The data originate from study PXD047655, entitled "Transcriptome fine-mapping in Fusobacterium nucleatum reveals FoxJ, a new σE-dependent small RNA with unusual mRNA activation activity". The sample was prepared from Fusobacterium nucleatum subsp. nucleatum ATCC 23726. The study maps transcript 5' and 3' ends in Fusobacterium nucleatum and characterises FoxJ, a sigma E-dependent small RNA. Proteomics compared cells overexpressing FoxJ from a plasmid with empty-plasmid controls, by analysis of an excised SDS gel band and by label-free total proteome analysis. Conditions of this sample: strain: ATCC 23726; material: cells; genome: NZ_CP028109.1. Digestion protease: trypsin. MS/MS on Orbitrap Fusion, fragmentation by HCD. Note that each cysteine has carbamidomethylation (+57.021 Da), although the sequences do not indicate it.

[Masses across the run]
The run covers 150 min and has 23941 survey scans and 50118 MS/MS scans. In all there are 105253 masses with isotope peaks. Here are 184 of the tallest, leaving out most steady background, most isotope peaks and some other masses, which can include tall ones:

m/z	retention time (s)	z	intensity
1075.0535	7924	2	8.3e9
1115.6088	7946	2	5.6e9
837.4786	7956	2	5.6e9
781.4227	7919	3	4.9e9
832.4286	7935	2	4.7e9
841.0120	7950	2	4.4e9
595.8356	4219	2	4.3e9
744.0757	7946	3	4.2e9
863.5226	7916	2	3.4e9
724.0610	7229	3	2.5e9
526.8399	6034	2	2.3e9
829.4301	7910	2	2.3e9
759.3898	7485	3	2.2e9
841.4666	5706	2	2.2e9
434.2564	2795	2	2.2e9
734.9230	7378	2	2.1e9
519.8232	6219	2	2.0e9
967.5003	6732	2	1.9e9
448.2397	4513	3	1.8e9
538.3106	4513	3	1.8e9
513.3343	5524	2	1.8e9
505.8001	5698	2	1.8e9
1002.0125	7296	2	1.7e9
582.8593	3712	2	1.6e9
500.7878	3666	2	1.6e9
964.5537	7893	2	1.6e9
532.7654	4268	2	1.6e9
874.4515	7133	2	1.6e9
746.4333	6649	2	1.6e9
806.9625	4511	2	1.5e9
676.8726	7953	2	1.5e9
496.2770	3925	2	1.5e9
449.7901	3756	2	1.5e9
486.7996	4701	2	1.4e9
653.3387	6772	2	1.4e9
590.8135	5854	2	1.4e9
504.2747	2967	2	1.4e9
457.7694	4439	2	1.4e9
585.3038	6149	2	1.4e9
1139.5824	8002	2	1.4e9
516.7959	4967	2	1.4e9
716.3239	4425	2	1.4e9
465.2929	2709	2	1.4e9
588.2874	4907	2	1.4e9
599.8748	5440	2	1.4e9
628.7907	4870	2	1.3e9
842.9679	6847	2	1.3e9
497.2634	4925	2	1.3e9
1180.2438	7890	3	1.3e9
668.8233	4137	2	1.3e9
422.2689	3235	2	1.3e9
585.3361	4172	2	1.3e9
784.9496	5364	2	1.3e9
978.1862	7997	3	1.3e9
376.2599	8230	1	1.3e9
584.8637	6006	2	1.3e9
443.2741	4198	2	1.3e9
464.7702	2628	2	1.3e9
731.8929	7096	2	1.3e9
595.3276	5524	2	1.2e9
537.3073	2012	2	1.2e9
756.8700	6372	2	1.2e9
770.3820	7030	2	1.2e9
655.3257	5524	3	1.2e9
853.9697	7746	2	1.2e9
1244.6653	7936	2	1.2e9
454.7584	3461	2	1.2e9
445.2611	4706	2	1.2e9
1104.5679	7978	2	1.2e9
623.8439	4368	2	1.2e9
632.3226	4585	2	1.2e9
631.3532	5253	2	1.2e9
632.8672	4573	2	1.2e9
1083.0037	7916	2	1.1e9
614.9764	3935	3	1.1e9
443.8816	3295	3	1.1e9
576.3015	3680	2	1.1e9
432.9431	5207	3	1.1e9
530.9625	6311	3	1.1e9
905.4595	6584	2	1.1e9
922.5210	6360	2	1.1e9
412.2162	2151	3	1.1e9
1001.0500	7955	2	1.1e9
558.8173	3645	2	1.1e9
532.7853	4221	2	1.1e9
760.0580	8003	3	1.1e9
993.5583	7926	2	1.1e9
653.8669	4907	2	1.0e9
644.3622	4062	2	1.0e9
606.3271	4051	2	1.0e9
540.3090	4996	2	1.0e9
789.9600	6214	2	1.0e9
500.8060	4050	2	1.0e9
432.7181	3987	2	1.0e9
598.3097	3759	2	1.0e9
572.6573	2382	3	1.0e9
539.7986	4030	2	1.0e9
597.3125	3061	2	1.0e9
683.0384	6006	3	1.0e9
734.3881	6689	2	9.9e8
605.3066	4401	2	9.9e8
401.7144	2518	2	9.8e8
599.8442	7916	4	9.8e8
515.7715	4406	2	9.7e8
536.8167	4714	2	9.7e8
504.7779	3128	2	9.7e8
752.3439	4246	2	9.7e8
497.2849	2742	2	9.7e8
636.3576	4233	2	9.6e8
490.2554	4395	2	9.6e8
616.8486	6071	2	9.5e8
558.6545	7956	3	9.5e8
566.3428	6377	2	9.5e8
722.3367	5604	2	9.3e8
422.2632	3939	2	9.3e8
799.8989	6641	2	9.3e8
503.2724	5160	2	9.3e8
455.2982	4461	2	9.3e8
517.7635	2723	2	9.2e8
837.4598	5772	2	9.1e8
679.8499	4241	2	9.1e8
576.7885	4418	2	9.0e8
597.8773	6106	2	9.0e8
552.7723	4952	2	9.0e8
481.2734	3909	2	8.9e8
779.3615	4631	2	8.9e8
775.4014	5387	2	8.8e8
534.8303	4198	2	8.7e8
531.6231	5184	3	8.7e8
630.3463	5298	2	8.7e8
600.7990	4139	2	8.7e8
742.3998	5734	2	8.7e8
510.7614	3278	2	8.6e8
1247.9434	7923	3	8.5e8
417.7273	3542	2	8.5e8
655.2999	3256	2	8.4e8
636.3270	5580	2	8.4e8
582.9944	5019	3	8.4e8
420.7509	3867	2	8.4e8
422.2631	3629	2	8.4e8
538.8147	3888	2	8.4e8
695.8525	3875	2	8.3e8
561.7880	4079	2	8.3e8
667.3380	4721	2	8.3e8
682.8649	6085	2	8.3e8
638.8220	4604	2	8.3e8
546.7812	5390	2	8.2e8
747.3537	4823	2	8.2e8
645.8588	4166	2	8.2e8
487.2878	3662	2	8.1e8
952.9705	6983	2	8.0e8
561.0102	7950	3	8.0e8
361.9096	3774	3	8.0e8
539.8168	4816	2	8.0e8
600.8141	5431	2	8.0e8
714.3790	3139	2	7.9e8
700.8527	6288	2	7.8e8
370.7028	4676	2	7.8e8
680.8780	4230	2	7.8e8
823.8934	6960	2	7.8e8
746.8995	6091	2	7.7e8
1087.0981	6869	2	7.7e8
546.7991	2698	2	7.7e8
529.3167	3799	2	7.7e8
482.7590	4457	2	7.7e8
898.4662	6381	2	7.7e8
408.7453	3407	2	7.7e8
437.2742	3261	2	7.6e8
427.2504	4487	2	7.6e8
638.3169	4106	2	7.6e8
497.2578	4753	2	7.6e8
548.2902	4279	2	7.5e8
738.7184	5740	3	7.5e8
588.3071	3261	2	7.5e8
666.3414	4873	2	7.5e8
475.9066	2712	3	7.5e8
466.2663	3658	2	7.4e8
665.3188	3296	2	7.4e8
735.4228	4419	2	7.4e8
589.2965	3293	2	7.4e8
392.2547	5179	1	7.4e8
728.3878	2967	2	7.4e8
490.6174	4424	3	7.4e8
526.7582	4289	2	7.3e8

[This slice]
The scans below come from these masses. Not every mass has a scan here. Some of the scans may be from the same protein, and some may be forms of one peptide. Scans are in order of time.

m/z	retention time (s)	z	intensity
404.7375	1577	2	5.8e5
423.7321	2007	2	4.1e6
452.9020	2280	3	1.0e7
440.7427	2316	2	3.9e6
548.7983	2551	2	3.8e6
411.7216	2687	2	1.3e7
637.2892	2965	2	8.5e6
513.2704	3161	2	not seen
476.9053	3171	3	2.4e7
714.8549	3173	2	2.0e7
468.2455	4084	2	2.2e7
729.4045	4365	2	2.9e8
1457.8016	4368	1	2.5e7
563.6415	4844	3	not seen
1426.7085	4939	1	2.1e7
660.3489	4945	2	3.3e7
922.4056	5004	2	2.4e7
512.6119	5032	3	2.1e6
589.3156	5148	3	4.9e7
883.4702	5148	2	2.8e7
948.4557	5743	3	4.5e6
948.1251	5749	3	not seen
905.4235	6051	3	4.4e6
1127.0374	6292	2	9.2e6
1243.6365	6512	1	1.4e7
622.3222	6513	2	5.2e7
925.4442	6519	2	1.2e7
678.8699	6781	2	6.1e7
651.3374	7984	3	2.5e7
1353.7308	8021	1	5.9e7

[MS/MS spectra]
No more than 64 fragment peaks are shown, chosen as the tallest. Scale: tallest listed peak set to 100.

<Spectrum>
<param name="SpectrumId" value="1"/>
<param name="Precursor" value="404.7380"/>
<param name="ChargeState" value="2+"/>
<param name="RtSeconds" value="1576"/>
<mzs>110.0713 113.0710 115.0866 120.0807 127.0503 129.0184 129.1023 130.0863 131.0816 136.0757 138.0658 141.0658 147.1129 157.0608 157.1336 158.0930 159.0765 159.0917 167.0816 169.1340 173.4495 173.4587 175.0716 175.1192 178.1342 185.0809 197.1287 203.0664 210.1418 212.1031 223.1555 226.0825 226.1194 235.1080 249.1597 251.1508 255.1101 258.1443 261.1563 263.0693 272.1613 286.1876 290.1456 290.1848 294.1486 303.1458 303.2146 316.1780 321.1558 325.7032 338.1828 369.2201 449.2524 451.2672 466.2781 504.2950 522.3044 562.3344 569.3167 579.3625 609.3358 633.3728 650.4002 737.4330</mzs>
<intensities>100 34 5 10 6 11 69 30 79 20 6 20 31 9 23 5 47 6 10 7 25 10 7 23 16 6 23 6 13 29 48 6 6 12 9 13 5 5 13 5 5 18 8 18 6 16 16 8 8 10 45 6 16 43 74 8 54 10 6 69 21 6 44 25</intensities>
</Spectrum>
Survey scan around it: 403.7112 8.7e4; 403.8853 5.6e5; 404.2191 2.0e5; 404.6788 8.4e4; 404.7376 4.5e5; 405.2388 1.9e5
Ranking:
  ASALYRK, probability 50%
  ASAIYRK, probability 50%
From: Tetratricopeptide repeat protein (HMPREF0397_1026, D5RCU1)
Peaks accounted for under the best match: {"129.1023": "y1-H2O", "130.0863": "y1-NH3", "131.0816": "a2", "136.0757": "imm Y", "141.0658": "b2-H2O", "147.1129": "y1", "159.0765": "b2", "212.1031": "b3-H2O", "272.1613": "SAL internal", "286.1876": "y2-NH3", "290.1848": "y4²⁺", "303.2146": "y2", "325.7032": "y5²⁺", "369.2201": "y6²⁺", "449.2524": "y3-NH3", "466.2781": "y3", "504.2950": "ALYR internal", "562.3344": "y4-NH3", "579.3625": "y4", "633.3728": "y5-NH3", "650.4002": "y5", "737.4330": "y6"}

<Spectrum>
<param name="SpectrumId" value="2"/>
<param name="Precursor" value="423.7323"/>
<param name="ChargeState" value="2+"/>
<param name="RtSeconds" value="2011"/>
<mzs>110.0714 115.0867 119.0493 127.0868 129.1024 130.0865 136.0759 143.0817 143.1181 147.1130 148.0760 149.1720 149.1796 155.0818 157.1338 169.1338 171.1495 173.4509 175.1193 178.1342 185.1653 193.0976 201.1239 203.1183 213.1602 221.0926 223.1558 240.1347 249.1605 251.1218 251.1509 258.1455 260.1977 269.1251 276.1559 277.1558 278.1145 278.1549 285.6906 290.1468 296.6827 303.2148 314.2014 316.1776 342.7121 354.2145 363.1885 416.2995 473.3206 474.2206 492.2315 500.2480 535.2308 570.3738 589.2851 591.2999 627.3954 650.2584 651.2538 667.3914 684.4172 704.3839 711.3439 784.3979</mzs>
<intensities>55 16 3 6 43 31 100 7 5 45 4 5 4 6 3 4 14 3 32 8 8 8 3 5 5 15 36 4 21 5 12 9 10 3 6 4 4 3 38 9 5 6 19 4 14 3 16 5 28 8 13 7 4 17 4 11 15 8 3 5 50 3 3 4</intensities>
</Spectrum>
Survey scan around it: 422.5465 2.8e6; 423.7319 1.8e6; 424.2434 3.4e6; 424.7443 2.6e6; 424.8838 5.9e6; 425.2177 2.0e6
Ranking:
  AALVESEK, probability 99%
From: Tetratricopeptide repeat protein (HMPREF0397_1026, D5RCU1)
Peaks accounted for: {"115.0867": "a2", "129.1024": "y1-H2O", "130.0865": "y1-NH3", "143.0817": "b2", "147.1130": "y1", "258.1455": "y2-H2O", "276.1559": "y2", "363.1885": "y3", "474.2206": "y4-H2O", "492.2315": "y4", "591.2999": "y5", "704.3839": "y6"}
Likely interfering peptide: YGGPGLKR, charge 2, m/z 424.24; its peaks: y1 175.1193, b2 221.0926, b3 278.1145, y2 303.2148, y3 416.2995, y4 473.3206, y5 570.3738, y6 627.3954, y7 684.4172

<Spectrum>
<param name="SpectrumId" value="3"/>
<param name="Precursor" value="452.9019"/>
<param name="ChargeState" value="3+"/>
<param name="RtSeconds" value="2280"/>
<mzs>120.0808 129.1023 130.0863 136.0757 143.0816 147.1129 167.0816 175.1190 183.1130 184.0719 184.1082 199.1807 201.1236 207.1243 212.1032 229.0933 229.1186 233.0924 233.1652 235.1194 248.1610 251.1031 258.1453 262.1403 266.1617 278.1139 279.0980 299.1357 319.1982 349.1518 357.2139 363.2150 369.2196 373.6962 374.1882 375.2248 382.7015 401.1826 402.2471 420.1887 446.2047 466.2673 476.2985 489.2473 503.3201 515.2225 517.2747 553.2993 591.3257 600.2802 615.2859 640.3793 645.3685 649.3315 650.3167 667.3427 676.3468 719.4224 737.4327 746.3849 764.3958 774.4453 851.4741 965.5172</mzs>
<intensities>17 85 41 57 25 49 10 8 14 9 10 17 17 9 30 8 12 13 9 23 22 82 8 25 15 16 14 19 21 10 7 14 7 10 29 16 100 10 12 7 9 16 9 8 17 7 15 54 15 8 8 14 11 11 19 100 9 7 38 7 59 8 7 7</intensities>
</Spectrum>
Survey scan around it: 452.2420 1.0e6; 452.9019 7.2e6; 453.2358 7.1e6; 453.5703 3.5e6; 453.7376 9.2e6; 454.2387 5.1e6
Ranking:
  IDYNNPHKLDK, probability 99%
From: Lipoprotein (HMPREF0397_0384, D5RAZ9)
Peaks accounted for: {"129.1023": "y1-H2O", "130.0863": "y1-NH3", "136.0757": "imm Y", "147.1129": "y1", "201.1236": "a2", "229.1186": "b2", "262.1403": "y2", "357.2139": "y3-H2O", "363.2150": "PHK internal", "369.2196": "y6²⁺", "375.2248": "y3", "476.2985": "PHKL internal", "503.3201": "y4", "591.3257": "PHKLD internal", "640.3793": "y5", "719.4224": "y6-H2O", "737.4327": "y6", "851.4741": "y7", "965.5172": "y8"}
Likely interfering peptide: AAPNSFATK, charge 2, m/z 453.74; its peaks: b2 143.0816, y2 248.1610, y3 319.1982, y4 466.2673, y5 553.2993, y6 667.3427, y7 764.3958

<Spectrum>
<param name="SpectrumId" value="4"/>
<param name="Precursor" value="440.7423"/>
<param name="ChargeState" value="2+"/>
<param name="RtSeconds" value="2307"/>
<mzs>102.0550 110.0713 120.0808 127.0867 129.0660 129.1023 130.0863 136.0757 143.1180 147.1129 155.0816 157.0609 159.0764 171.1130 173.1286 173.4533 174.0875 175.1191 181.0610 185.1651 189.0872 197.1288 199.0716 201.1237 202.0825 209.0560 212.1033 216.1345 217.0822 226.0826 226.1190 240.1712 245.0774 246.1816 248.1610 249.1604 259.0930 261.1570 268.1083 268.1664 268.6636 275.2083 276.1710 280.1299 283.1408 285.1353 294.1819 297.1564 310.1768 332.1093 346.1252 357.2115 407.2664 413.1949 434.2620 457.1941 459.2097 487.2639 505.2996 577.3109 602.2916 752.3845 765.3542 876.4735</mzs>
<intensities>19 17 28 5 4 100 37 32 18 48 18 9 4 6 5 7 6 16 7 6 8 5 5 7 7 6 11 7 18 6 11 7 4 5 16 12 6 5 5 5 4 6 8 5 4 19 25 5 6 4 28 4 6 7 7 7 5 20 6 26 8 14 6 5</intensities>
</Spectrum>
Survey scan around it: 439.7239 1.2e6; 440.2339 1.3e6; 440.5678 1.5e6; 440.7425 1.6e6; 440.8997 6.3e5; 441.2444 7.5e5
Ranking:
  KSEEIFK, probability 98%
From: Tetratricopeptide repeat protein (HMPREF0397_1026, D5RCU1)
Peaks accounted for: {"102.0550": "imm E", "120.0808": "imm F", "129.1023": "y1-H2O", "130.0863": "y1-NH3", "147.1129": "y1", "216.1345": "b2", "276.1710": "y2-H2O", "294.1819": "y2", "346.1252": "SEE internal", "407.2664": "y3", "457.1941": "b4-NH3", "459.2097": "SEEI internal", "752.3845": "y6"}

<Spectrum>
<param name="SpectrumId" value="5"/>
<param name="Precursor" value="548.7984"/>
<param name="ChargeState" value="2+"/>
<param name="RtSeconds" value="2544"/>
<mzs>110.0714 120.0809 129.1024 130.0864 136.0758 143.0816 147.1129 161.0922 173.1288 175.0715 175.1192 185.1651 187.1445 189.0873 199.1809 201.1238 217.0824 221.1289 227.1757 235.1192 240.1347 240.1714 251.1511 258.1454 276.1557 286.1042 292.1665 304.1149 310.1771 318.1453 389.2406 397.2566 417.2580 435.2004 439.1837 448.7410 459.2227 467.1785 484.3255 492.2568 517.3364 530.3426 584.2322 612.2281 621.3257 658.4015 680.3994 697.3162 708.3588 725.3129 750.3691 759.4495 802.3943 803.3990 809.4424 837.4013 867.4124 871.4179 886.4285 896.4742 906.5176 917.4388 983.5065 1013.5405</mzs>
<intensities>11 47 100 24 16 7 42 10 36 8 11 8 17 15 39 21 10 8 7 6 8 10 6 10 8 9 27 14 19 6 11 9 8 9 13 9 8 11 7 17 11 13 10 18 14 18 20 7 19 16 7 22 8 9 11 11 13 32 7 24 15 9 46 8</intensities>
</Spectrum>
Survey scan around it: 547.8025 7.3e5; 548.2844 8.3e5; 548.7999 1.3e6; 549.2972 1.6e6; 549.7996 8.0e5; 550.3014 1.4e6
Ranking:
  ISSEYKIEK, probability 99%
From: Lipoprotein (HMPREF0397_0384, D5RAZ9)
Peaks accounted for: {"129.1024": "y1-H2O", "130.0864": "y1-NH3", "136.0758": "imm Y", "147.1129": "y1", "173.1288": "a2", "201.1238": "b2", "258.1454": "y2-H2O", "276.1557": "y2", "286.1042": "SSE-H2O internal", "304.1149": "SSE internal", "389.2406": "y3", "448.7410": "y7²⁺", "467.1785": "SSEY internal", "492.2568": "y8²⁺", "517.3364": "y4", "680.3994": "y5", "708.3588": "b6", "809.4424": "y6", "896.4742": "y7", "983.5065": "y8"}

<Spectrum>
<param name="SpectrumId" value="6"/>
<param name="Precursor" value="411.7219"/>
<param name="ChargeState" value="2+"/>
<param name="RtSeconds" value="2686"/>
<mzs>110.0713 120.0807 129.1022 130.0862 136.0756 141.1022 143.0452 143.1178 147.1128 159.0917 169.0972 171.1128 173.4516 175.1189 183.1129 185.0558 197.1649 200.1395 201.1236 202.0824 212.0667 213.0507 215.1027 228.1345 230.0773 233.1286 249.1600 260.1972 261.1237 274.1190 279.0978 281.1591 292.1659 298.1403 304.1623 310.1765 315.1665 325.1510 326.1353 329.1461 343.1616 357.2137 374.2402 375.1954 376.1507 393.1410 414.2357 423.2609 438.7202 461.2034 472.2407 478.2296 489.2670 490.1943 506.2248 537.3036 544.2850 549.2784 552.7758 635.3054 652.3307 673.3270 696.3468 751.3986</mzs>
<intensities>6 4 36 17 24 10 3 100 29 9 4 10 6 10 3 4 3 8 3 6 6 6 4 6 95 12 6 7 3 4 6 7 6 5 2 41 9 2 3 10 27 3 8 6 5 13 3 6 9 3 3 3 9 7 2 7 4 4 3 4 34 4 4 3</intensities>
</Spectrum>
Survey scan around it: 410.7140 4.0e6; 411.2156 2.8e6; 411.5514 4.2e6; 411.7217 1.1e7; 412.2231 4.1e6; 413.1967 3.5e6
Ranking:
  AVDNLYK, probability 99%
From: Tetratricopeptide repeat protein (HMPREF0397_1026, D5RCU1)
Peaks accounted for: {"129.1022": "y1-H2O", "130.0862": "y1-NH3", "136.0756": "imm Y", "143.1178": "a2", "147.1128": "y1", "171.1128": "b2", "292.1659": "y2-H2O", "310.1765": "y2", "329.1461": "VDN internal", "343.1616": "DNL internal", "423.2609": "y3", "506.2248": "DNLY internal", "537.3036": "y4", "635.3054": "y5-NH3", "652.3307": "y5", "751.3986": "y6"}

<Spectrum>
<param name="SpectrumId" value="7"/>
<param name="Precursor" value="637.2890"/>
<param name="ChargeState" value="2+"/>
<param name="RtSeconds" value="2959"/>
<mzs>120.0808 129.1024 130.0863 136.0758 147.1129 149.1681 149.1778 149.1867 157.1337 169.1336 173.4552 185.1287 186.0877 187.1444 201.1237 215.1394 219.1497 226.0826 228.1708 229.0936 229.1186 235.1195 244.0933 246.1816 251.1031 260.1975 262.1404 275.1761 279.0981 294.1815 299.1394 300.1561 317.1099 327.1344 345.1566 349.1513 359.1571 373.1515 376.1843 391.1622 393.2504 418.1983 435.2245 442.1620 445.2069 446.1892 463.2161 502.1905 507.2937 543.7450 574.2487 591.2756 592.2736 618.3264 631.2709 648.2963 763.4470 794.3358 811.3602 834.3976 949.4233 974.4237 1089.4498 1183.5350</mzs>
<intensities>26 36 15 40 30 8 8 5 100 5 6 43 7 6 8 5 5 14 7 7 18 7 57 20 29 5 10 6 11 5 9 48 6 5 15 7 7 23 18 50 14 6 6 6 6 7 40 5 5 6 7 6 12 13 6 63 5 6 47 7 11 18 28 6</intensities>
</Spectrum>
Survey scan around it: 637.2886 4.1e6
Ranking:
  ALDYYGQSNDK, probability 99%
From: Tetratricopeptide repeat protein (HMPREF0397_1026, D5RCU1)
Peaks accounted for: {"129.1024": "y1-H2O", "130.0863": "y1-NH3", "136.0758": "imm Y", "147.1129": "y1", "157.1337": "a2", "185.1287": "b2", "186.0877": "GQ internal", "201.1237": "LD-CO internal", "229.1186": "LD internal", "251.1031": "DY-CO internal", "262.1404": "y2", "279.0981": "DY internal", "299.1394": "YY-CO internal", "300.1561": "b3", "317.1099": "SND internal", "327.1344": "YY internal", "349.1513": "YGQ internal", "359.1571": "y3-NH3", "376.1843": "y3", "435.2245": "a4", "442.1620": "DYY internal", "445.2069": "b4-H2O", "446.1892": "y4-NH3", "463.2161": "b4", "574.2487": "y5-NH3", "591.2756": "y5", "631.2709": "y6-NH3", "648.2963": "y6", "794.3358": "b7-NH3", "811.3602": "b7", "974.4237": "y8", "1089.4498": "y9"}

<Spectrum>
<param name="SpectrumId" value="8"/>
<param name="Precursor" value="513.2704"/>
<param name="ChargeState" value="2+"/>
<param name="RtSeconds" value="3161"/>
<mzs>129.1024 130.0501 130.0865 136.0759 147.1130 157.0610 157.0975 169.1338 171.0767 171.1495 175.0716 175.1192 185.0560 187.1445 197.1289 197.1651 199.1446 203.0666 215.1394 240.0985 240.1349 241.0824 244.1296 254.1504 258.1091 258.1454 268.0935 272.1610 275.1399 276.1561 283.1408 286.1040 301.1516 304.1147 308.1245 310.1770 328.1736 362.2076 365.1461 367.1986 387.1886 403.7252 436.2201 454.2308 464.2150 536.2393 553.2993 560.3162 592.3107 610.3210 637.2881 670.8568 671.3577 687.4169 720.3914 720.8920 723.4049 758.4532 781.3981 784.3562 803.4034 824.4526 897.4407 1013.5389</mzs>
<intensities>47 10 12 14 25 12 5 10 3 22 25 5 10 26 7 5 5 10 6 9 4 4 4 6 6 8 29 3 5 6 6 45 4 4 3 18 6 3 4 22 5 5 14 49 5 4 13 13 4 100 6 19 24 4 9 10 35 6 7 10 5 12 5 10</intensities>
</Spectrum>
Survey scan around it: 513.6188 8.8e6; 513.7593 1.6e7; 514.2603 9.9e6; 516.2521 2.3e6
Ranking:
  KLFTMEEK, probability 90%
From: Tetratricopeptide repeat protein (HMPREF0397_1026, D5RCU1)
Peaks accounted for: {"129.1024": "y1-H2O", "130.0865": "y1-NH3", "147.1130": "y1", "258.1454": "y2-H2O", "276.1561": "y2", "387.1886": "y3-H2O", "536.2393": "y4", "637.2881": "y5", "784.3562": "y6", "897.4407": "y7"}
Likely interfering peptide: DSTLGVSGYK, charge 2, m/z 513.76; its peaks: b2 203.0666, b3 304.1147, y2 310.1770, y3 367.1986, y4 454.2308, y5 553.2993, y6 610.3210, y7 723.4049, y8 824.4526

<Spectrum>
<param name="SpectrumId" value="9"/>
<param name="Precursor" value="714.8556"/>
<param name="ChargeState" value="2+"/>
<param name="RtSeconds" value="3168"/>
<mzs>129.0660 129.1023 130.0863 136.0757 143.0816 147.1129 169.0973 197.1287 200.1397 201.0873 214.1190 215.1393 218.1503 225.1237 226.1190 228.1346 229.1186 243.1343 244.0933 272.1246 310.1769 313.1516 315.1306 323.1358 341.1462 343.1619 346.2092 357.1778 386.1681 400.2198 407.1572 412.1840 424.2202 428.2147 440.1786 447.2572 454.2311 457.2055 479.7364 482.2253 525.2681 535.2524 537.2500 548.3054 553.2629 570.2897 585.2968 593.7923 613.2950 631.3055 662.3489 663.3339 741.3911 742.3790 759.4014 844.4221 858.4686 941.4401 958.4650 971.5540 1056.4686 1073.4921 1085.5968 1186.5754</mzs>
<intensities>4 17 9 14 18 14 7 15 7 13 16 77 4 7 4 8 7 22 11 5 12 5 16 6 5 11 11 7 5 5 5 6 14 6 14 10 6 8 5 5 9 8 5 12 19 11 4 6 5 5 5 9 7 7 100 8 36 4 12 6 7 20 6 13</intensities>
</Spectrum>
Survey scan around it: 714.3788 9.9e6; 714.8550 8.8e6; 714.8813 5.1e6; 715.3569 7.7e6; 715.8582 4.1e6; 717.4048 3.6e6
Ranking:
  EIIDNKYENYK, probability 99%
From: Tetratricopeptide repeat protein (HMPREF0397_1026, D5RCU1)
Peaks accounted for: {"129.1023": "y1-H2O", "130.0863": "y1-NH3", "136.0757": "imm Y", "147.1129": "y1", "215.1393": "a2", "225.1237": "b2-H2O", "243.1343": "b2", "310.1769": "y2", "343.1619": "IDN internal", "407.1572": "YEN internal", "424.2202": "y3", "479.7364": "y7²⁺", "535.2524": "y4-H2O", "537.2500": "y8²⁺", "553.2629": "y4", "593.7923": "y9²⁺", "844.4221": "y6", "941.4401": "y7-NH3", "958.4650": "y7", "1056.4686": "y8-NH3", "1073.4921": "y8", "1186.5754": "y9"}

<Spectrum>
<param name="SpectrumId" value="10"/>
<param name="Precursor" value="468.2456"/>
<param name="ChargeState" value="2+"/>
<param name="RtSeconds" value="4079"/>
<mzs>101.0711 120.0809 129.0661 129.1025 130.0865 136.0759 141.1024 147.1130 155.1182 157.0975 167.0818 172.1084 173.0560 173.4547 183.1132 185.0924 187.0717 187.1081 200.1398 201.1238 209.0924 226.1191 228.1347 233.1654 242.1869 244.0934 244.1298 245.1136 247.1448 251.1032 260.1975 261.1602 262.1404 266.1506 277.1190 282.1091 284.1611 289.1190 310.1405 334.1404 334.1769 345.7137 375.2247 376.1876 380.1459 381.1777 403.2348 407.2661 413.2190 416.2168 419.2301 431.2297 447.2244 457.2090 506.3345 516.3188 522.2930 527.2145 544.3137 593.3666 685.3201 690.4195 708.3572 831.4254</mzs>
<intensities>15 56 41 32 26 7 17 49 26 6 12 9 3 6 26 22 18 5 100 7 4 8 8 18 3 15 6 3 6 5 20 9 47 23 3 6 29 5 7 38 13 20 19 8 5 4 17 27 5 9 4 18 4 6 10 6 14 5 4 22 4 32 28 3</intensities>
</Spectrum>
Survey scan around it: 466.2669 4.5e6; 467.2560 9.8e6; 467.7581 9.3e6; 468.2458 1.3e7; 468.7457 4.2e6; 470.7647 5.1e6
Ranking:
  NIGEFIDK, probability 98%
From: Lipoprotein (HMPREF0397_0384, D5RAZ9)
Peaks accounted for: {"120.0809": "imm F", "129.1025": "y1-H2O", "130.0865": "y1-NH3", "147.1130": "y1", "200.1398": "a2", "228.1347": "b2", "244.1298": "y2-H2O", "245.1136": "y2-NH3", "262.1404": "y2", "334.1404": "GEF internal", "375.2247": "y3", "376.1876": "FID internal", "447.2244": "IGEF internal", "522.2930": "y4", "708.3572": "y6"}
Likely interfering peptide: AGDPSVFLK, charge 2, m/z 467.26; its peaks: b2 129.0661, b3 244.0934, y2 260.1975, y3 407.2661, y4 506.3345, y5 593.3666, y6 690.4195

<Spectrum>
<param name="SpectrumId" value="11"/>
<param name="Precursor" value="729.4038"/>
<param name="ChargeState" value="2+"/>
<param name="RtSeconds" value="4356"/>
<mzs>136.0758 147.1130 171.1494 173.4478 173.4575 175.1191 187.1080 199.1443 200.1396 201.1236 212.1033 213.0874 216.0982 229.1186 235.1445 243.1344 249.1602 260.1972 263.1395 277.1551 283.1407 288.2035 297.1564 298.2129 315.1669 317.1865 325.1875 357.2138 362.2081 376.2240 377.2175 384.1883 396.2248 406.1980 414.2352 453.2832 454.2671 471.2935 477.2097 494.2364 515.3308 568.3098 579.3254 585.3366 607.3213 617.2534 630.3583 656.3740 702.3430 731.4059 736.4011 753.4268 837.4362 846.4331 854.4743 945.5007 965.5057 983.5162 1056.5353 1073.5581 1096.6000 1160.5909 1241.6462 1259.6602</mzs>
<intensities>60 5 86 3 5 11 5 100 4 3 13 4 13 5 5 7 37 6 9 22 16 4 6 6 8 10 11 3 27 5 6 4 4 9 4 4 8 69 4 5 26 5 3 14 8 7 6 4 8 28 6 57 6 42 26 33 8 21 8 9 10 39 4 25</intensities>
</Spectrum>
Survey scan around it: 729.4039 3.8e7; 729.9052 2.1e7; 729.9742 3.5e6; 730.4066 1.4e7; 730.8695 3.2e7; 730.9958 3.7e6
Ranking:
  VVVSQVDTDNIIR, probability 99%
From: Tetratricopeptide repeat protein (HMPREF0397_1026, D5RCU1)
Peaks accounted for: {"171.1494": "a2", "175.1191": "y1", "187.1080": "VS internal", "199.1443": "b2", "216.0982": "SQ internal", "288.2035": "y2", "297.1564": "VSQ-H2O internal", "298.2129": "b3", "315.1669": "VSQ internal", "414.2352": "VVSQ internal", "515.3308": "y4", "630.3583": "y5", "731.4059": "y6", "846.4331": "y7", "945.5007": "y8", "1056.5353": "y9-NH3", "1073.5581": "y9", "1160.5909": "y10", "1241.6462": "y11-H2O", "1259.6602": "y11"}
Likely interfering peptide: VVYLETPANPNLK, charge 2, m/z 729.40; its peaks: y1 147.1130, y2 260.1972, b3 362.2081, y4 471.2935, y5 585.3366, y6 656.3740, y7 753.4268, y8 854.4743, y9 983.5162, y10 1096.6000

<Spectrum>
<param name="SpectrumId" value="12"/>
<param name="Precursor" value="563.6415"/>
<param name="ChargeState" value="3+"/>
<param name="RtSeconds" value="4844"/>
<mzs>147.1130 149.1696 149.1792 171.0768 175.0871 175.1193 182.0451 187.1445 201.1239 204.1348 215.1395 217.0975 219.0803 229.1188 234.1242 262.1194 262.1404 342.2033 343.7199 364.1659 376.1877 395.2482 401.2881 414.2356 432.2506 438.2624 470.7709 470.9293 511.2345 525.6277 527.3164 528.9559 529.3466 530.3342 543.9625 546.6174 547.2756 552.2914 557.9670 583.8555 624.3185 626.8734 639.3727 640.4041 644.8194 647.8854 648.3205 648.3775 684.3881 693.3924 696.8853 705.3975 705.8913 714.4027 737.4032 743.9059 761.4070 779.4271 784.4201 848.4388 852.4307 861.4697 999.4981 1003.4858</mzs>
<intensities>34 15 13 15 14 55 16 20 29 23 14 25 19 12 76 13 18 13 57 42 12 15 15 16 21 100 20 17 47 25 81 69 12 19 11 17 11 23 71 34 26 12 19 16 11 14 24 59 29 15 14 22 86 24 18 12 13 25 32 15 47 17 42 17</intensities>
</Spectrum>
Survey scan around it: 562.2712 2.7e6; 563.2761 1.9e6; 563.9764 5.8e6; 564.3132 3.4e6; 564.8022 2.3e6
Ranking:
  NFDEIIRDREIIR, probability 90%
From: Tetratricopeptide repeat protein (HMPREF0397_1026, D5RCU1)
Peaks accounted for: {"175.1193": "y1", "234.1242": "a2", "262.1194": "b2", "343.7199": "y5²⁺", "401.2881": "y3", "438.2624": "y10³⁺", "470.7709": "y7-NH3²⁺", "525.6277": "y12³⁺", "527.3164": "y8-NH3²⁺", "530.3342": "y4", "557.9670": "p-NH3³⁺", "583.8555": "y9-NH3²⁺", "644.8194": "b10²⁺", "647.8854": "y10-H2O²⁺", "648.3775": "y10-NH3²⁺", "705.3975": "y11-H2O²⁺", "705.8913": "y11-NH3²⁺", "714.4027": "y11²⁺", "779.4271": "y12-NH3²⁺", "1003.4858": "b8"}

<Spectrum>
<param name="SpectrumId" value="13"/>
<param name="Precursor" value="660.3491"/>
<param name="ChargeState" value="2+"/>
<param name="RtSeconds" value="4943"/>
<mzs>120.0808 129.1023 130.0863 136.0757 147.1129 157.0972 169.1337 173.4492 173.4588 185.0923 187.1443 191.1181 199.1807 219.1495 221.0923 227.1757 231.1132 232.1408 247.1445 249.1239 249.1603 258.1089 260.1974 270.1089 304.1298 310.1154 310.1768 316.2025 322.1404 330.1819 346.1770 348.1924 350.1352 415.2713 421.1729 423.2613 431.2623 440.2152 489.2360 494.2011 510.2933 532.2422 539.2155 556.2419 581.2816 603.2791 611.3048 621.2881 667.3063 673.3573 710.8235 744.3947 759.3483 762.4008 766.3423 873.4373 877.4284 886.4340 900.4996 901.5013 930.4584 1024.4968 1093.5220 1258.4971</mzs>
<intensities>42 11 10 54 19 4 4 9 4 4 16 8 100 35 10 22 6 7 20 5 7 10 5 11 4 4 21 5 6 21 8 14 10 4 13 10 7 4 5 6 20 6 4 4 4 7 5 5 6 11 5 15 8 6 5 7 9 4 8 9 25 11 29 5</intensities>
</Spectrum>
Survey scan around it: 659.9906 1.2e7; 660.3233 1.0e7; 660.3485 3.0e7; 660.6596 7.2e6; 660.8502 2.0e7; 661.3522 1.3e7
Ranking:
  LIYGEAYSLYK, probability 99%
From: Tetratricopeptide repeat protein (HMPREF0397_1026, D5RCU1)
Peaks accounted for: {"129.1023": "y1-H2O", "130.0863": "y1-NH3", "136.0757": "imm Y", "147.1129": "y1", "199.1807": "a2", "221.0923": "YG internal", "227.1757": "b2", "258.1089": "GEA internal", "304.1298": "AYS-H2O internal", "310.1768": "y2", "322.1404": "AYS internal", "350.1352": "YGE internal", "421.1729": "YGEA internal", "423.2613": "y3", "510.2933": "y4", "673.3573": "y5", "744.3947": "y6", "873.4373": "y7", "930.4584": "y8", "1093.5220": "y9"}

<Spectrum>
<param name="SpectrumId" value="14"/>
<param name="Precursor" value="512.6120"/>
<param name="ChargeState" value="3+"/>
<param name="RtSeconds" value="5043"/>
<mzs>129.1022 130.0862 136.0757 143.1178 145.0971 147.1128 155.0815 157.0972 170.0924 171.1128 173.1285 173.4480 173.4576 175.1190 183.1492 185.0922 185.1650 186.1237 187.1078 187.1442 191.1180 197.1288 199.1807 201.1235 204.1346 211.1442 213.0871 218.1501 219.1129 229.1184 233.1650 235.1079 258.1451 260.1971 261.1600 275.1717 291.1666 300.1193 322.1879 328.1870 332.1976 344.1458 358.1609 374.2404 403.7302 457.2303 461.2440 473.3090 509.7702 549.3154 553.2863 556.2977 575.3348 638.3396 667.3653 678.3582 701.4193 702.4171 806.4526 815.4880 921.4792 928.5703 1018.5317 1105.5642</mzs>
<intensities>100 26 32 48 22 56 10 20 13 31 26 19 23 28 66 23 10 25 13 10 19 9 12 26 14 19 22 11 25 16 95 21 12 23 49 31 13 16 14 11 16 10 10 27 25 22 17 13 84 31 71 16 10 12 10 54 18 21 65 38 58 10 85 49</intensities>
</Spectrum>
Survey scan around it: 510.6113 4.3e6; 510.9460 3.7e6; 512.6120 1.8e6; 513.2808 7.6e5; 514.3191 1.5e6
Ranking:
  LFAVSPDKENLFR, probability 99%
From: Tetratricopeptide repeat protein (HMPREF0397_1026, D5RCU1)
Peaks accounted for: {"143.1178": "AV-CO internal", "157.0972": "SP-CO internal", "171.1128": "AV internal", "175.1190": "y1", "185.0922": "SP internal", "187.1078": "VS internal", "191.1180": "FA-CO internal", "213.0871": "PD internal", "219.1129": "FA internal", "233.1650": "a2", "258.1451": "KE internal", "261.1600": "b2", "300.1193": "SPD internal", "322.1879": "y2", "332.1976": "b3", "403.7302": "y6²⁺", "461.2440": "y7²⁺", "509.7702": "y8²⁺", "549.3154": "y4", "553.2863": "y9²⁺", "638.3396": "y11²⁺", "678.3582": "y5", "806.4526": "y6", "921.4792": "y7", "1018.5317": "y8", "1105.5642": "y9"}

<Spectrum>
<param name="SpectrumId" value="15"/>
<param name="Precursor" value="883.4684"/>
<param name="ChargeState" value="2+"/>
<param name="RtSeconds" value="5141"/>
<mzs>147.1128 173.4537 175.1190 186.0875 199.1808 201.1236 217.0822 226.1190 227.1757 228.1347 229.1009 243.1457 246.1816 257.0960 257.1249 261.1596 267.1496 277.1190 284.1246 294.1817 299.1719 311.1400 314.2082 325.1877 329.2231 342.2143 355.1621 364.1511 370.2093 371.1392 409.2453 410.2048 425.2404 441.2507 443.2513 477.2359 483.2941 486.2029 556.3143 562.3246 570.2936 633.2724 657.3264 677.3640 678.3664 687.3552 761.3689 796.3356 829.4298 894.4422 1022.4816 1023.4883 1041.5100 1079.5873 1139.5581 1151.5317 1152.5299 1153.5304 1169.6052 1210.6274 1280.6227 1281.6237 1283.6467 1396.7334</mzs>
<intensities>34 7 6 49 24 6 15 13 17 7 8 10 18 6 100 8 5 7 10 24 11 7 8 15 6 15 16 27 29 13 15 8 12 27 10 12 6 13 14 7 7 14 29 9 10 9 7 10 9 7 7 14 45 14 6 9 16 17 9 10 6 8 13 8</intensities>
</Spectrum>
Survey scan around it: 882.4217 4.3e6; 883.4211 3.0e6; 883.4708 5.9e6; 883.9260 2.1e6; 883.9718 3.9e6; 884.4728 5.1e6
Ranking:
  ANALLNKPDAAMFYVK, probability 99%
From: Tetratricopeptide repeat protein (HMPREF0397_1026, D5RCU1)
Peaks accounted for: {"147.1128": "y1", "186.0875": "b2", "199.1808": "LL-CO internal", "227.1757": "LL internal", "228.1347": "LN internal", "243.1457": "NK internal", "246.1816": "y2", "257.1249": "b3", "284.1246": "PDA internal", "299.1719": "NAL internal", "311.1400": "FY internal", "342.2143": "a4", "355.1621": "PDAA internal", "370.2093": "b4", "409.2453": "y3", "483.2941": "b5", "486.2029": "PDAAM internal", "556.3143": "y4", "633.2724": "PDAAMF internal", "687.3552": "y5", "829.4298": "y7", "1041.5100": "y9", "1079.5873": "b11", "1169.6052": "y10", "1210.6274": "b12", "1283.6467": "y11", "1396.7334": "y12"}

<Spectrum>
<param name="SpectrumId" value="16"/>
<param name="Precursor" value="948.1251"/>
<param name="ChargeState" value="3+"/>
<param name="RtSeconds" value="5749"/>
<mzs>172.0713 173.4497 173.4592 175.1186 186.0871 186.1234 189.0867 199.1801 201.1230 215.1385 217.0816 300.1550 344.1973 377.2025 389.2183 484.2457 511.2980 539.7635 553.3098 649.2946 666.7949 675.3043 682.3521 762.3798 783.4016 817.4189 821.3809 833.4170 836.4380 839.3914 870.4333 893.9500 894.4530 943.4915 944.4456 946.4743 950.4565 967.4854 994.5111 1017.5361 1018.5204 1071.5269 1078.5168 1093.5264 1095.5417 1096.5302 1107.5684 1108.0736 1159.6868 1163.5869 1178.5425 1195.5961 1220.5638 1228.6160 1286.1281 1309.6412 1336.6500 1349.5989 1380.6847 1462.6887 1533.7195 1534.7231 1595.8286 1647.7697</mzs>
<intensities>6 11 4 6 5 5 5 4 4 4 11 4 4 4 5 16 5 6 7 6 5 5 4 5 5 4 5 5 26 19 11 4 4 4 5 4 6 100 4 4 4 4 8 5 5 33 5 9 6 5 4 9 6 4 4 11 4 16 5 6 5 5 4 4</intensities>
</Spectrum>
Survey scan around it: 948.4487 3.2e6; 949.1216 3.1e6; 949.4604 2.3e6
Ranking:
  GNTDEAISRFEELANVEPSTEYSRK, probability 99%
From: Tetratricopeptide repeat protein (HMPREF0397_1026, D5RCU1)
Peaks accounted for: {"172.0713": "b2", "186.0871": "AN internal", "189.0867": "ST internal", "201.1230": "IS internal", "217.0816": "TD internal", "484.2457": "y8²⁺", "539.7635": "y9-H2O²⁺", "553.3098": "y4", "666.7949": "b12-NH3²⁺", "675.3043": "b12²⁺", "682.3521": "y5", "783.4016": "y6", "870.4333": "y7", "944.4456": "b9", "950.4565": "y8-NH3", "967.4854": "y8", "1071.5269": "y18²⁺", "1078.5168": "y9-H2O", "1096.5302": "y9", "1163.5869": "y20²⁺", "1195.5961": "y10", "1220.5638": "b11", "1309.6412": "y11", "1349.5989": "b12", "1380.6847": "y12", "1462.6887": "b13", "1533.7195": "b14", "1534.7231": "b14 isotope", "1647.7697": "b15"}

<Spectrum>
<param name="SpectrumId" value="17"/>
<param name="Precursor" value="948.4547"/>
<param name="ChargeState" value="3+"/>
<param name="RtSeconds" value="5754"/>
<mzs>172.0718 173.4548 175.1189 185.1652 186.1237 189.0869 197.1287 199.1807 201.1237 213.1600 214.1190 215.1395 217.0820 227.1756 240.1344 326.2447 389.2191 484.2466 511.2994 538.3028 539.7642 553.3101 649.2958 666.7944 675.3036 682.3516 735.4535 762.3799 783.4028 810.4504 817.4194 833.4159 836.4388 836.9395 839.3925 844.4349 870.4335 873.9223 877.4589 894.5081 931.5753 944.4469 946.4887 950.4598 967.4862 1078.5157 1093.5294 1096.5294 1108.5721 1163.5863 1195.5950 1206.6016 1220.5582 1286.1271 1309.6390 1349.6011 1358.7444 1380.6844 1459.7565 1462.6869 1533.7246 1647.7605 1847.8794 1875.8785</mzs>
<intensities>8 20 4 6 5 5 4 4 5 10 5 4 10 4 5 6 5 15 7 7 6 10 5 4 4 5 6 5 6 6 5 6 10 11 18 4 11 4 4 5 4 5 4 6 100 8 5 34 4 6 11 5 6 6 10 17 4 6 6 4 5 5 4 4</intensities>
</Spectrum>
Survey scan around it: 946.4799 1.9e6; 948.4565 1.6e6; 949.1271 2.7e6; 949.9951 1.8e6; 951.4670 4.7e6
Ranking:
  GNTDEAISRFEELANVEPSTEYSRK via the M+1 peak, probability 99%
From: Tetratricopeptide repeat protein (HMPREF0397_1026, D5RCU1)
Peaks accounted for: {"172.0718": "b2", "186.1237": "NV-CO internal", "189.0869": "ST internal", "201.1237": "IS internal", "214.1190": "NV internal", "217.0820": "TD internal", "484.2466": "y8²⁺", "539.7642": "y9-H2O²⁺", "553.3101": "y4", "666.7944": "b12-NH3²⁺", "675.3036": "b12²⁺", "682.3516": "y5", "783.4028": "y6", "870.4335": "y7", "873.9223": "b16²⁺", "944.4469": "b9", "950.4598": "y8-NH3", "967.4862": "y8", "1078.5157": "y9-H2O", "1096.5294": "y9", "1163.5863": "y20²⁺", "1195.5950": "y10", "1220.5582": "b11", "1309.6390": "y11", "1349.6011": "b12", "1380.6844": "y12", "1462.6869": "b13", "1533.7246": "b14", "1647.7605": "b15", "1847.8794": "a17", "1875.8785": "b17"}

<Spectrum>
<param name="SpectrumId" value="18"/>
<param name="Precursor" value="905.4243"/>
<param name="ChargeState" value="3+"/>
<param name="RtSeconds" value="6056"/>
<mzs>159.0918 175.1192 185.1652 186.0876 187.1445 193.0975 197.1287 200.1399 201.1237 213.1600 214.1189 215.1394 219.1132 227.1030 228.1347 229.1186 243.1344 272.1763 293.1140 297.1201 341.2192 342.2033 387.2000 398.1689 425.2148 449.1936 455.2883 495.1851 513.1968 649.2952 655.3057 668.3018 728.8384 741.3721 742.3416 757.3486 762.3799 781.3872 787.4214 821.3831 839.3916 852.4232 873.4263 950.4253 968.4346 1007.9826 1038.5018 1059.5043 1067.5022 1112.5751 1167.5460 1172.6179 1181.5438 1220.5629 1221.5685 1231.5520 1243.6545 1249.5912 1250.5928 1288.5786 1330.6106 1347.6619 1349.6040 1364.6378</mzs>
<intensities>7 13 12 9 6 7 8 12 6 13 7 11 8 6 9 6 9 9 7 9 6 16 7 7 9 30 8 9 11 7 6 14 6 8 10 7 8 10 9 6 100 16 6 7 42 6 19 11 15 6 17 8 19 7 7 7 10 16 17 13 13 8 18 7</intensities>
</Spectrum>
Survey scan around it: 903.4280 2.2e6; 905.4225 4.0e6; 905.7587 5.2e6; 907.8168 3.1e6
Against scan 16, the neutral mass is about 128.10 Da lighter. The peaks in common include that scan's b11 and b12. Moved by the same mass: that scan's y4 to 425.2148 (y3 here), y6 to 655.3057 (y5 here), y7 to 742.3416 (y6 here), y8 to 839.3916 (y7 here), y9 to 968.4346 (y8 here).
Ranking:
  GNTDEAISRFEELANVEPSTEYSR, probability 90%
From: Tetratricopeptide repeat protein (HMPREF0397_1026, D5RCU1)
Peaks accounted for: {"175.1192": "y1", "425.2148": "y3", "655.3057": "y5", "742.3416": "y6", "821.3831": "y7-H2O", "839.3916": "y7", "950.4253": "y8-H2O", "968.4346": "y8", "1067.5022": "y9", "1181.5438": "y10", "1220.5629": "b11", "1221.5685": "y21²⁺", "1347.6619": "y12-H2O", "1349.6040": "b12"}

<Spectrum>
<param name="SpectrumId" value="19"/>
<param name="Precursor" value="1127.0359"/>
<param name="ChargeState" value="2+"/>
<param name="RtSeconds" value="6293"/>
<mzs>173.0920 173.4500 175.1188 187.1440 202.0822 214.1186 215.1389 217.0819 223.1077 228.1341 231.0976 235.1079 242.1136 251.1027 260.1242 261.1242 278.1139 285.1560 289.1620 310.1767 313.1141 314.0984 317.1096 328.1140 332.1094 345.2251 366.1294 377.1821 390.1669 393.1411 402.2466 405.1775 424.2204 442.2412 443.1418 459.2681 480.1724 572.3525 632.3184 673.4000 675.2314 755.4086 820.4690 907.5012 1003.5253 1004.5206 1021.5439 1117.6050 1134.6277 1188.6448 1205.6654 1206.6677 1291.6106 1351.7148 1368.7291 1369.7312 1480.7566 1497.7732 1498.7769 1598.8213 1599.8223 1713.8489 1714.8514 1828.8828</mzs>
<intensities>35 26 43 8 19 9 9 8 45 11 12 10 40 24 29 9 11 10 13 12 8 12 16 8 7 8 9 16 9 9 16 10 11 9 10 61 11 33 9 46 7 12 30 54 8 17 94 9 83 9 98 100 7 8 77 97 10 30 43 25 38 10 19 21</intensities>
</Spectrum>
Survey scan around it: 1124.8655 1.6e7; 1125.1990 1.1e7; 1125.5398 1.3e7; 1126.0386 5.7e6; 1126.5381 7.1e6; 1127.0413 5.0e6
Ranking:
  NSDYYNQSIYHIFAINYK, probability 85%
From: Tetratricopeptide repeat protein (HMPREF0397_1026, D5RCU1)
Peaks accounted for: {"202.0822": "b2", "310.1767": "y2", "317.1096": "b3", "424.2204": "y3", "480.1724": "b4", "755.4086": "y6", "1351.7148": "y11-NH3", "1368.7291": "y11", "1369.7312": "y11 isotope"}
Likely interfering peptide: TASYNDTEYALNSFTLGGGIR, charge 2, m/z 1125.53; its peaks: b2 173.0920, y1 175.1188, b3 260.1242, y3 345.2251, y4 402.2466, y5 459.2681, y6 572.3525, y7 673.4000, y8 820.4690, y9 907.5012, y10 1021.5439, y11 1134.6277, y12 1205.6654, y14 1497.7732, y15 1598.8213, y16 1713.8489

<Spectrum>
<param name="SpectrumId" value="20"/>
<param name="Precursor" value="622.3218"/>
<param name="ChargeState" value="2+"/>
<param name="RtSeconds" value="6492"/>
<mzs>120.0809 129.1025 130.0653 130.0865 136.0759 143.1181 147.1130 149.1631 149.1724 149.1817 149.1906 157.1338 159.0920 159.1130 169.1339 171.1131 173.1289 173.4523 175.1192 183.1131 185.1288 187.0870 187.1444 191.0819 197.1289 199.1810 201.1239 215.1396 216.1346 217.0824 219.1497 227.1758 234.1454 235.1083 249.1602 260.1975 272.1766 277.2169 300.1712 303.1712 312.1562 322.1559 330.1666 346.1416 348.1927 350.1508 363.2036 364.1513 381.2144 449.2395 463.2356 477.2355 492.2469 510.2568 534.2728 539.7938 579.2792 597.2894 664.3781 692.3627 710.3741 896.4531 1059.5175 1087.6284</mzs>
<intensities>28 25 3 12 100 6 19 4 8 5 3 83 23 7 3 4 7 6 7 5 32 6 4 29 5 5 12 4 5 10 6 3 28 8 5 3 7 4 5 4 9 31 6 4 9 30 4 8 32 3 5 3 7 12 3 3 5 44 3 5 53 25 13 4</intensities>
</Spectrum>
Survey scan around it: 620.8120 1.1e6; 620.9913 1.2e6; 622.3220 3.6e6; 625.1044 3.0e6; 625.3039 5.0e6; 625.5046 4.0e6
Ranking:
  AIYWLSEFSK, probability 99%
From: Tetratricopeptide repeat protein (HMPREF0397_1026, D5RCU1)
Peaks accounted for: {"120.0809": "imm F", "129.1025": "y1-H2O", "130.0865": "y1-NH3", "136.0759": "imm Y", "147.1130": "y1", "157.1338": "a2", "159.0920": "imm W", "173.1289": "LS-CO internal", "183.1131": "LS-H2O internal", "185.1288": "b2", "201.1239": "LS internal", "216.1346": "y2-H2O", "217.0824": "SE internal", "234.1454": "y2", "235.1083": "FS internal", "272.1766": "WL-CO internal", "300.1712": "WL internal", "312.1562": "LSE-H2O internal", "322.1559": "YW-CO internal", "330.1666": "LSE internal", "346.1416": "SEF-H2O internal", "348.1927": "b3", "350.1508": "YW internal", "363.2036": "y3-H2O", "364.1513": "SEF internal", "381.2144": "y3", "463.2356": "IYW internal", "477.2355": "LSEF internal", "492.2469": "y4-H2O", "510.2568": "y4", "534.2728": "b4", "579.2792": "y5-H2O", "597.2894": "y5", "692.3627": "y6-H2O", "710.3741": "y6", "896.4531": "y7", "1059.5175": "y8"}

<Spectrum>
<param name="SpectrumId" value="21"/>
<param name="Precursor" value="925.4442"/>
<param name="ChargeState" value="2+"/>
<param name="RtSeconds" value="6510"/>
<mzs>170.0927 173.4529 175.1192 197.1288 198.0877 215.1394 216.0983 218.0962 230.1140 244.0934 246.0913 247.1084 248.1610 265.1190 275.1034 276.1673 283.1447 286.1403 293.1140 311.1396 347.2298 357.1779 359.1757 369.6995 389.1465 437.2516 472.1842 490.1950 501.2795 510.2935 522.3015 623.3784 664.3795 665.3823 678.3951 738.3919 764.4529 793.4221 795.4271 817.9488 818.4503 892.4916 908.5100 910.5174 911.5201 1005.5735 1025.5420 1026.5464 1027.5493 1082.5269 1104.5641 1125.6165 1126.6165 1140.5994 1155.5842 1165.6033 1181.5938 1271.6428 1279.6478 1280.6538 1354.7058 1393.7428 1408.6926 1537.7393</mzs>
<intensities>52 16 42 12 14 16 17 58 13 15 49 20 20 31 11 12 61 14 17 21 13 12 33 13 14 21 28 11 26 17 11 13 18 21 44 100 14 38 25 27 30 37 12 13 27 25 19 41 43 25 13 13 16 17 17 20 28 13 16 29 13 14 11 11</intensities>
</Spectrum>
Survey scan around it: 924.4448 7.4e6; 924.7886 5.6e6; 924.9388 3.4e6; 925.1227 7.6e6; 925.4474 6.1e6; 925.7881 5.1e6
Ranking:
  EYNTAMTMIGDLYVTK, probability 99%
From: Tetratricopeptide repeat protein (HMPREF0397_1026, D5RCU1)
Peaks accounted for: {"248.1610": "y2", "265.1190": "a2", "275.1034": "b2-H2O", "286.1403": "IGD internal", "293.1140": "b2", "347.2298": "y3", "389.1465": "b3-H2O", "490.1950": "b4-H2O", "510.2935": "y4", "623.3784": "y5", "795.4271": "y7", "908.5100": "y8", "1140.5994": "y10", "1271.6428": "y11"}

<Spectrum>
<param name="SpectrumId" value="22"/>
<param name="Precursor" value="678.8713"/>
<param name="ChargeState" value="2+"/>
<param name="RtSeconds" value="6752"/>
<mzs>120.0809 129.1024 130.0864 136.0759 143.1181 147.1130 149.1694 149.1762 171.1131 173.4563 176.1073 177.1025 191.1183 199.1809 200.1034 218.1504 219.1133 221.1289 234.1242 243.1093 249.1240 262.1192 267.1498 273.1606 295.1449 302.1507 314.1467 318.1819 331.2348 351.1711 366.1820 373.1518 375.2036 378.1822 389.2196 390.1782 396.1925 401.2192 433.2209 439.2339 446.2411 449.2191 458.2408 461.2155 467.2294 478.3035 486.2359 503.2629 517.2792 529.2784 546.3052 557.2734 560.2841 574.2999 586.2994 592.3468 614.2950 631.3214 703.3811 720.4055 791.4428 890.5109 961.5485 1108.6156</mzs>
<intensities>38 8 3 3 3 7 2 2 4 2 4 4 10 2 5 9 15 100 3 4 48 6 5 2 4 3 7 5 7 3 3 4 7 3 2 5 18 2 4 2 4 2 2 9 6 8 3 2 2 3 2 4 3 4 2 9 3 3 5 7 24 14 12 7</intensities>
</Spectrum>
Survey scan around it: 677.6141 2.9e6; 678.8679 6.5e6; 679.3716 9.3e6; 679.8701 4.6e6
Ranking:
  TFFAVAQNFLAK, probability 99%
From: Tetratricopeptide repeat protein (HMPREF0397_1026, D5RCU1)
Peaks accounted for: {"120.0809": "imm F", "129.1024": "y1-H2O", "130.0864": "y1-NH3", "143.1181": "AV-CO internal", "147.1130": "y1", "171.1131": "AV internal", "191.1183": "FA-CO internal", "200.1034": "AQ internal", "218.1504": "y2", "219.1133": "FA internal", "221.1289": "a2", "234.1242": "NF-CO internal", "243.1093": "QN internal", "249.1240": "b2", "262.1192": "NF internal", "267.1498": "FF-CO internal", "295.1449": "FF internal", "314.1467": "AQN internal", "318.1819": "FAV internal", "331.2348": "y3", "366.1820": "FFA internal", "375.2036": "NFL internal", "378.1822": "b3-H2O", "389.2196": "FAVA internal", "390.1782": "QNF internal", "396.1925": "b3", "439.2339": "a4", "446.2411": "NFLA internal", "449.2191": "b4-H2O", "461.2155": "AQNF internal", "467.2294": "b4", "478.3035": "y4", "503.2629": "QNFL internal", "592.3468": "y5", "703.3811": "y6-NH3", "720.4055": "y6", "791.4428": "y7", "890.5109": "y8", "961.5485": "y9", "1108.6156": "y10"}

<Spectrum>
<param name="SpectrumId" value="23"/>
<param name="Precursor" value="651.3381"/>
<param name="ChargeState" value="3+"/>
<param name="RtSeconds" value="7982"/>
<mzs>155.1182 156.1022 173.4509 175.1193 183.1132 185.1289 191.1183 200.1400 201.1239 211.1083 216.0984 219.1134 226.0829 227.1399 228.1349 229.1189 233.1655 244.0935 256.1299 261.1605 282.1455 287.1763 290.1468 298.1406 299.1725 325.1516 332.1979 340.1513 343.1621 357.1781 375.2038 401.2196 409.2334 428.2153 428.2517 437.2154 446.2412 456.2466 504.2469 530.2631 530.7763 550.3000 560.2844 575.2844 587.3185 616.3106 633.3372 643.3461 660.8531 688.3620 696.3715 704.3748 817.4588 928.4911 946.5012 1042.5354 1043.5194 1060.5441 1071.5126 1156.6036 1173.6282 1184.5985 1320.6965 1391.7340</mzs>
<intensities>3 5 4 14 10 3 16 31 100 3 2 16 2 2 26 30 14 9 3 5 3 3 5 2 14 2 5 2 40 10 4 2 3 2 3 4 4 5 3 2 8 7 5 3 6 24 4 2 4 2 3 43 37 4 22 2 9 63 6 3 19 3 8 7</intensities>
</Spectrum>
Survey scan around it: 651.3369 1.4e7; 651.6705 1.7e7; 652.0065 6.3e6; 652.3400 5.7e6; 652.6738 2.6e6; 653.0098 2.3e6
Ranking:
  INITSLNSYEVKKDGDR, probability 15%
  ENNEAAKKAYTEIINNK via the M+2 peak, probability 15%
Peaks accounted for under the best match: {"175.1193": "y1", "200.1400": "a2", "211.1083": "b2-NH3", "228.1349": "b2", "290.1468": "y2", "409.2334": "y7²⁺", "817.4588": "y7", "928.4911": "y8-H2O", "946.5012": "y8"}

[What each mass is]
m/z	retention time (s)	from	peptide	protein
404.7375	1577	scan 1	ASALYRK (I or L uncertain)	Tetratricopeptide repeat protein (D5RCU1)
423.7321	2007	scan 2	AALVESEK	Tetratricopeptide repeat protein (D5RCU1)
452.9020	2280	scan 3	IDYNNPHKLDK	Lipoprotein (D5RAZ9)
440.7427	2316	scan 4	KSEEIFK	Tetratricopeptide repeat protein (D5RCU1)
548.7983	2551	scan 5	ISSEYKIEK	Lipoprotein (D5RAZ9)
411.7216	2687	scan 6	AVDNLYK	Tetratricopeptide repeat protein (D5RCU1)
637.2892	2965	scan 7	ALDYYGQSNDK	Tetratricopeptide repeat protein (D5RCU1)
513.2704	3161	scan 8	KLFTMEEK	Tetratricopeptide repeat protein (D5RCU1)
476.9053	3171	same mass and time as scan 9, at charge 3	EIIDNKYENYK	Tetratricopeptide repeat protein (D5RCU1)
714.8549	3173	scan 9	EIIDNKYENYK	Tetratricopeptide repeat protein (D5RCU1)
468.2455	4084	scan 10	NIGEFIDK	Lipoprotein (D5RAZ9)
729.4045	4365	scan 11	VVVSQVDTDNIIR	Tetratricopeptide repeat protein (D5RCU1)
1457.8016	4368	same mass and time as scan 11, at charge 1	VVVSQVDTDNIIR	Tetratricopeptide repeat protein (D5RCU1)
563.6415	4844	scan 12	NFDEIIRDREIIR	Tetratricopeptide repeat protein (D5RCU1)
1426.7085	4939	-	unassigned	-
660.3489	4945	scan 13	LIYGEAYSLYK	Tetratricopeptide repeat protein (D5RCU1)
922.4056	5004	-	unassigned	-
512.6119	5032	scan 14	LFAVSPDKENLFR	Tetratricopeptide repeat protein (D5RCU1)
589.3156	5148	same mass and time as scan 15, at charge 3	ANALLNKPDAAMFYVK	Tetratricopeptide repeat protein (D5RCU1)
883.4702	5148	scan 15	ANALLNKPDAAMFYVK	Tetratricopeptide repeat protein (D5RCU1)
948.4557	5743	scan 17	GNTDEAISRFEELANVEPSTEYSRK via the M+1 peak	Tetratricopeptide repeat protein (D5RCU1)
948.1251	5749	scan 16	GNTDEAISRFEELANVEPSTEYSRK	Tetratricopeptide repeat protein (D5RCU1)
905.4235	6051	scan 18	GNTDEAISRFEELANVEPSTEYSR	Tetratricopeptide repeat protein (D5RCU1)
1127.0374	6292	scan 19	NSDYYNQSIYHIFAINYK	Tetratricopeptide repeat protein (D5RCU1)
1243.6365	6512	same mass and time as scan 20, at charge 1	AIYWLSEFSK	Tetratricopeptide repeat protein (D5RCU1)
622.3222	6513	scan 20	AIYWLSEFSK	Tetratricopeptide repeat protein (D5RCU1)
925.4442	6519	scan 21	EYNTAMTMIGDLYVTK	Tetratricopeptide repeat protein (D5RCU1)
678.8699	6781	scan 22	TFFAVAQNFLAK	Tetratricopeptide repeat protein (D5RCU1)
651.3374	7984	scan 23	INITSLNSYEVKKDGDR (only a guess)	-
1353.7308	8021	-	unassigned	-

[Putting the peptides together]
- Scans 1, 2, 4, 6, 7, 8, 9, 11, 12, 13, 14, 15, 16, 17, 18, 19, 20, 21 and 22: 18 peptides of Tetratricopeptide repeat protein (HMPREF0397_1026, D5RCU1). These scans cover residues 26-32, 38-45, 75-89, 103-118, 129-140, 152-162, 181-190, 205-236, 266-281, 287-297, 302-312, 328-345, 348-360, 362-374 and 396-408 of its 936 residues.
- Scans 3, 5 and 10: 3 peptides of Lipoprotein (HMPREF0397_0384, D5RAZ9). These scans cover residues 24-31, 34-42 and 72-82 of its 158 residues.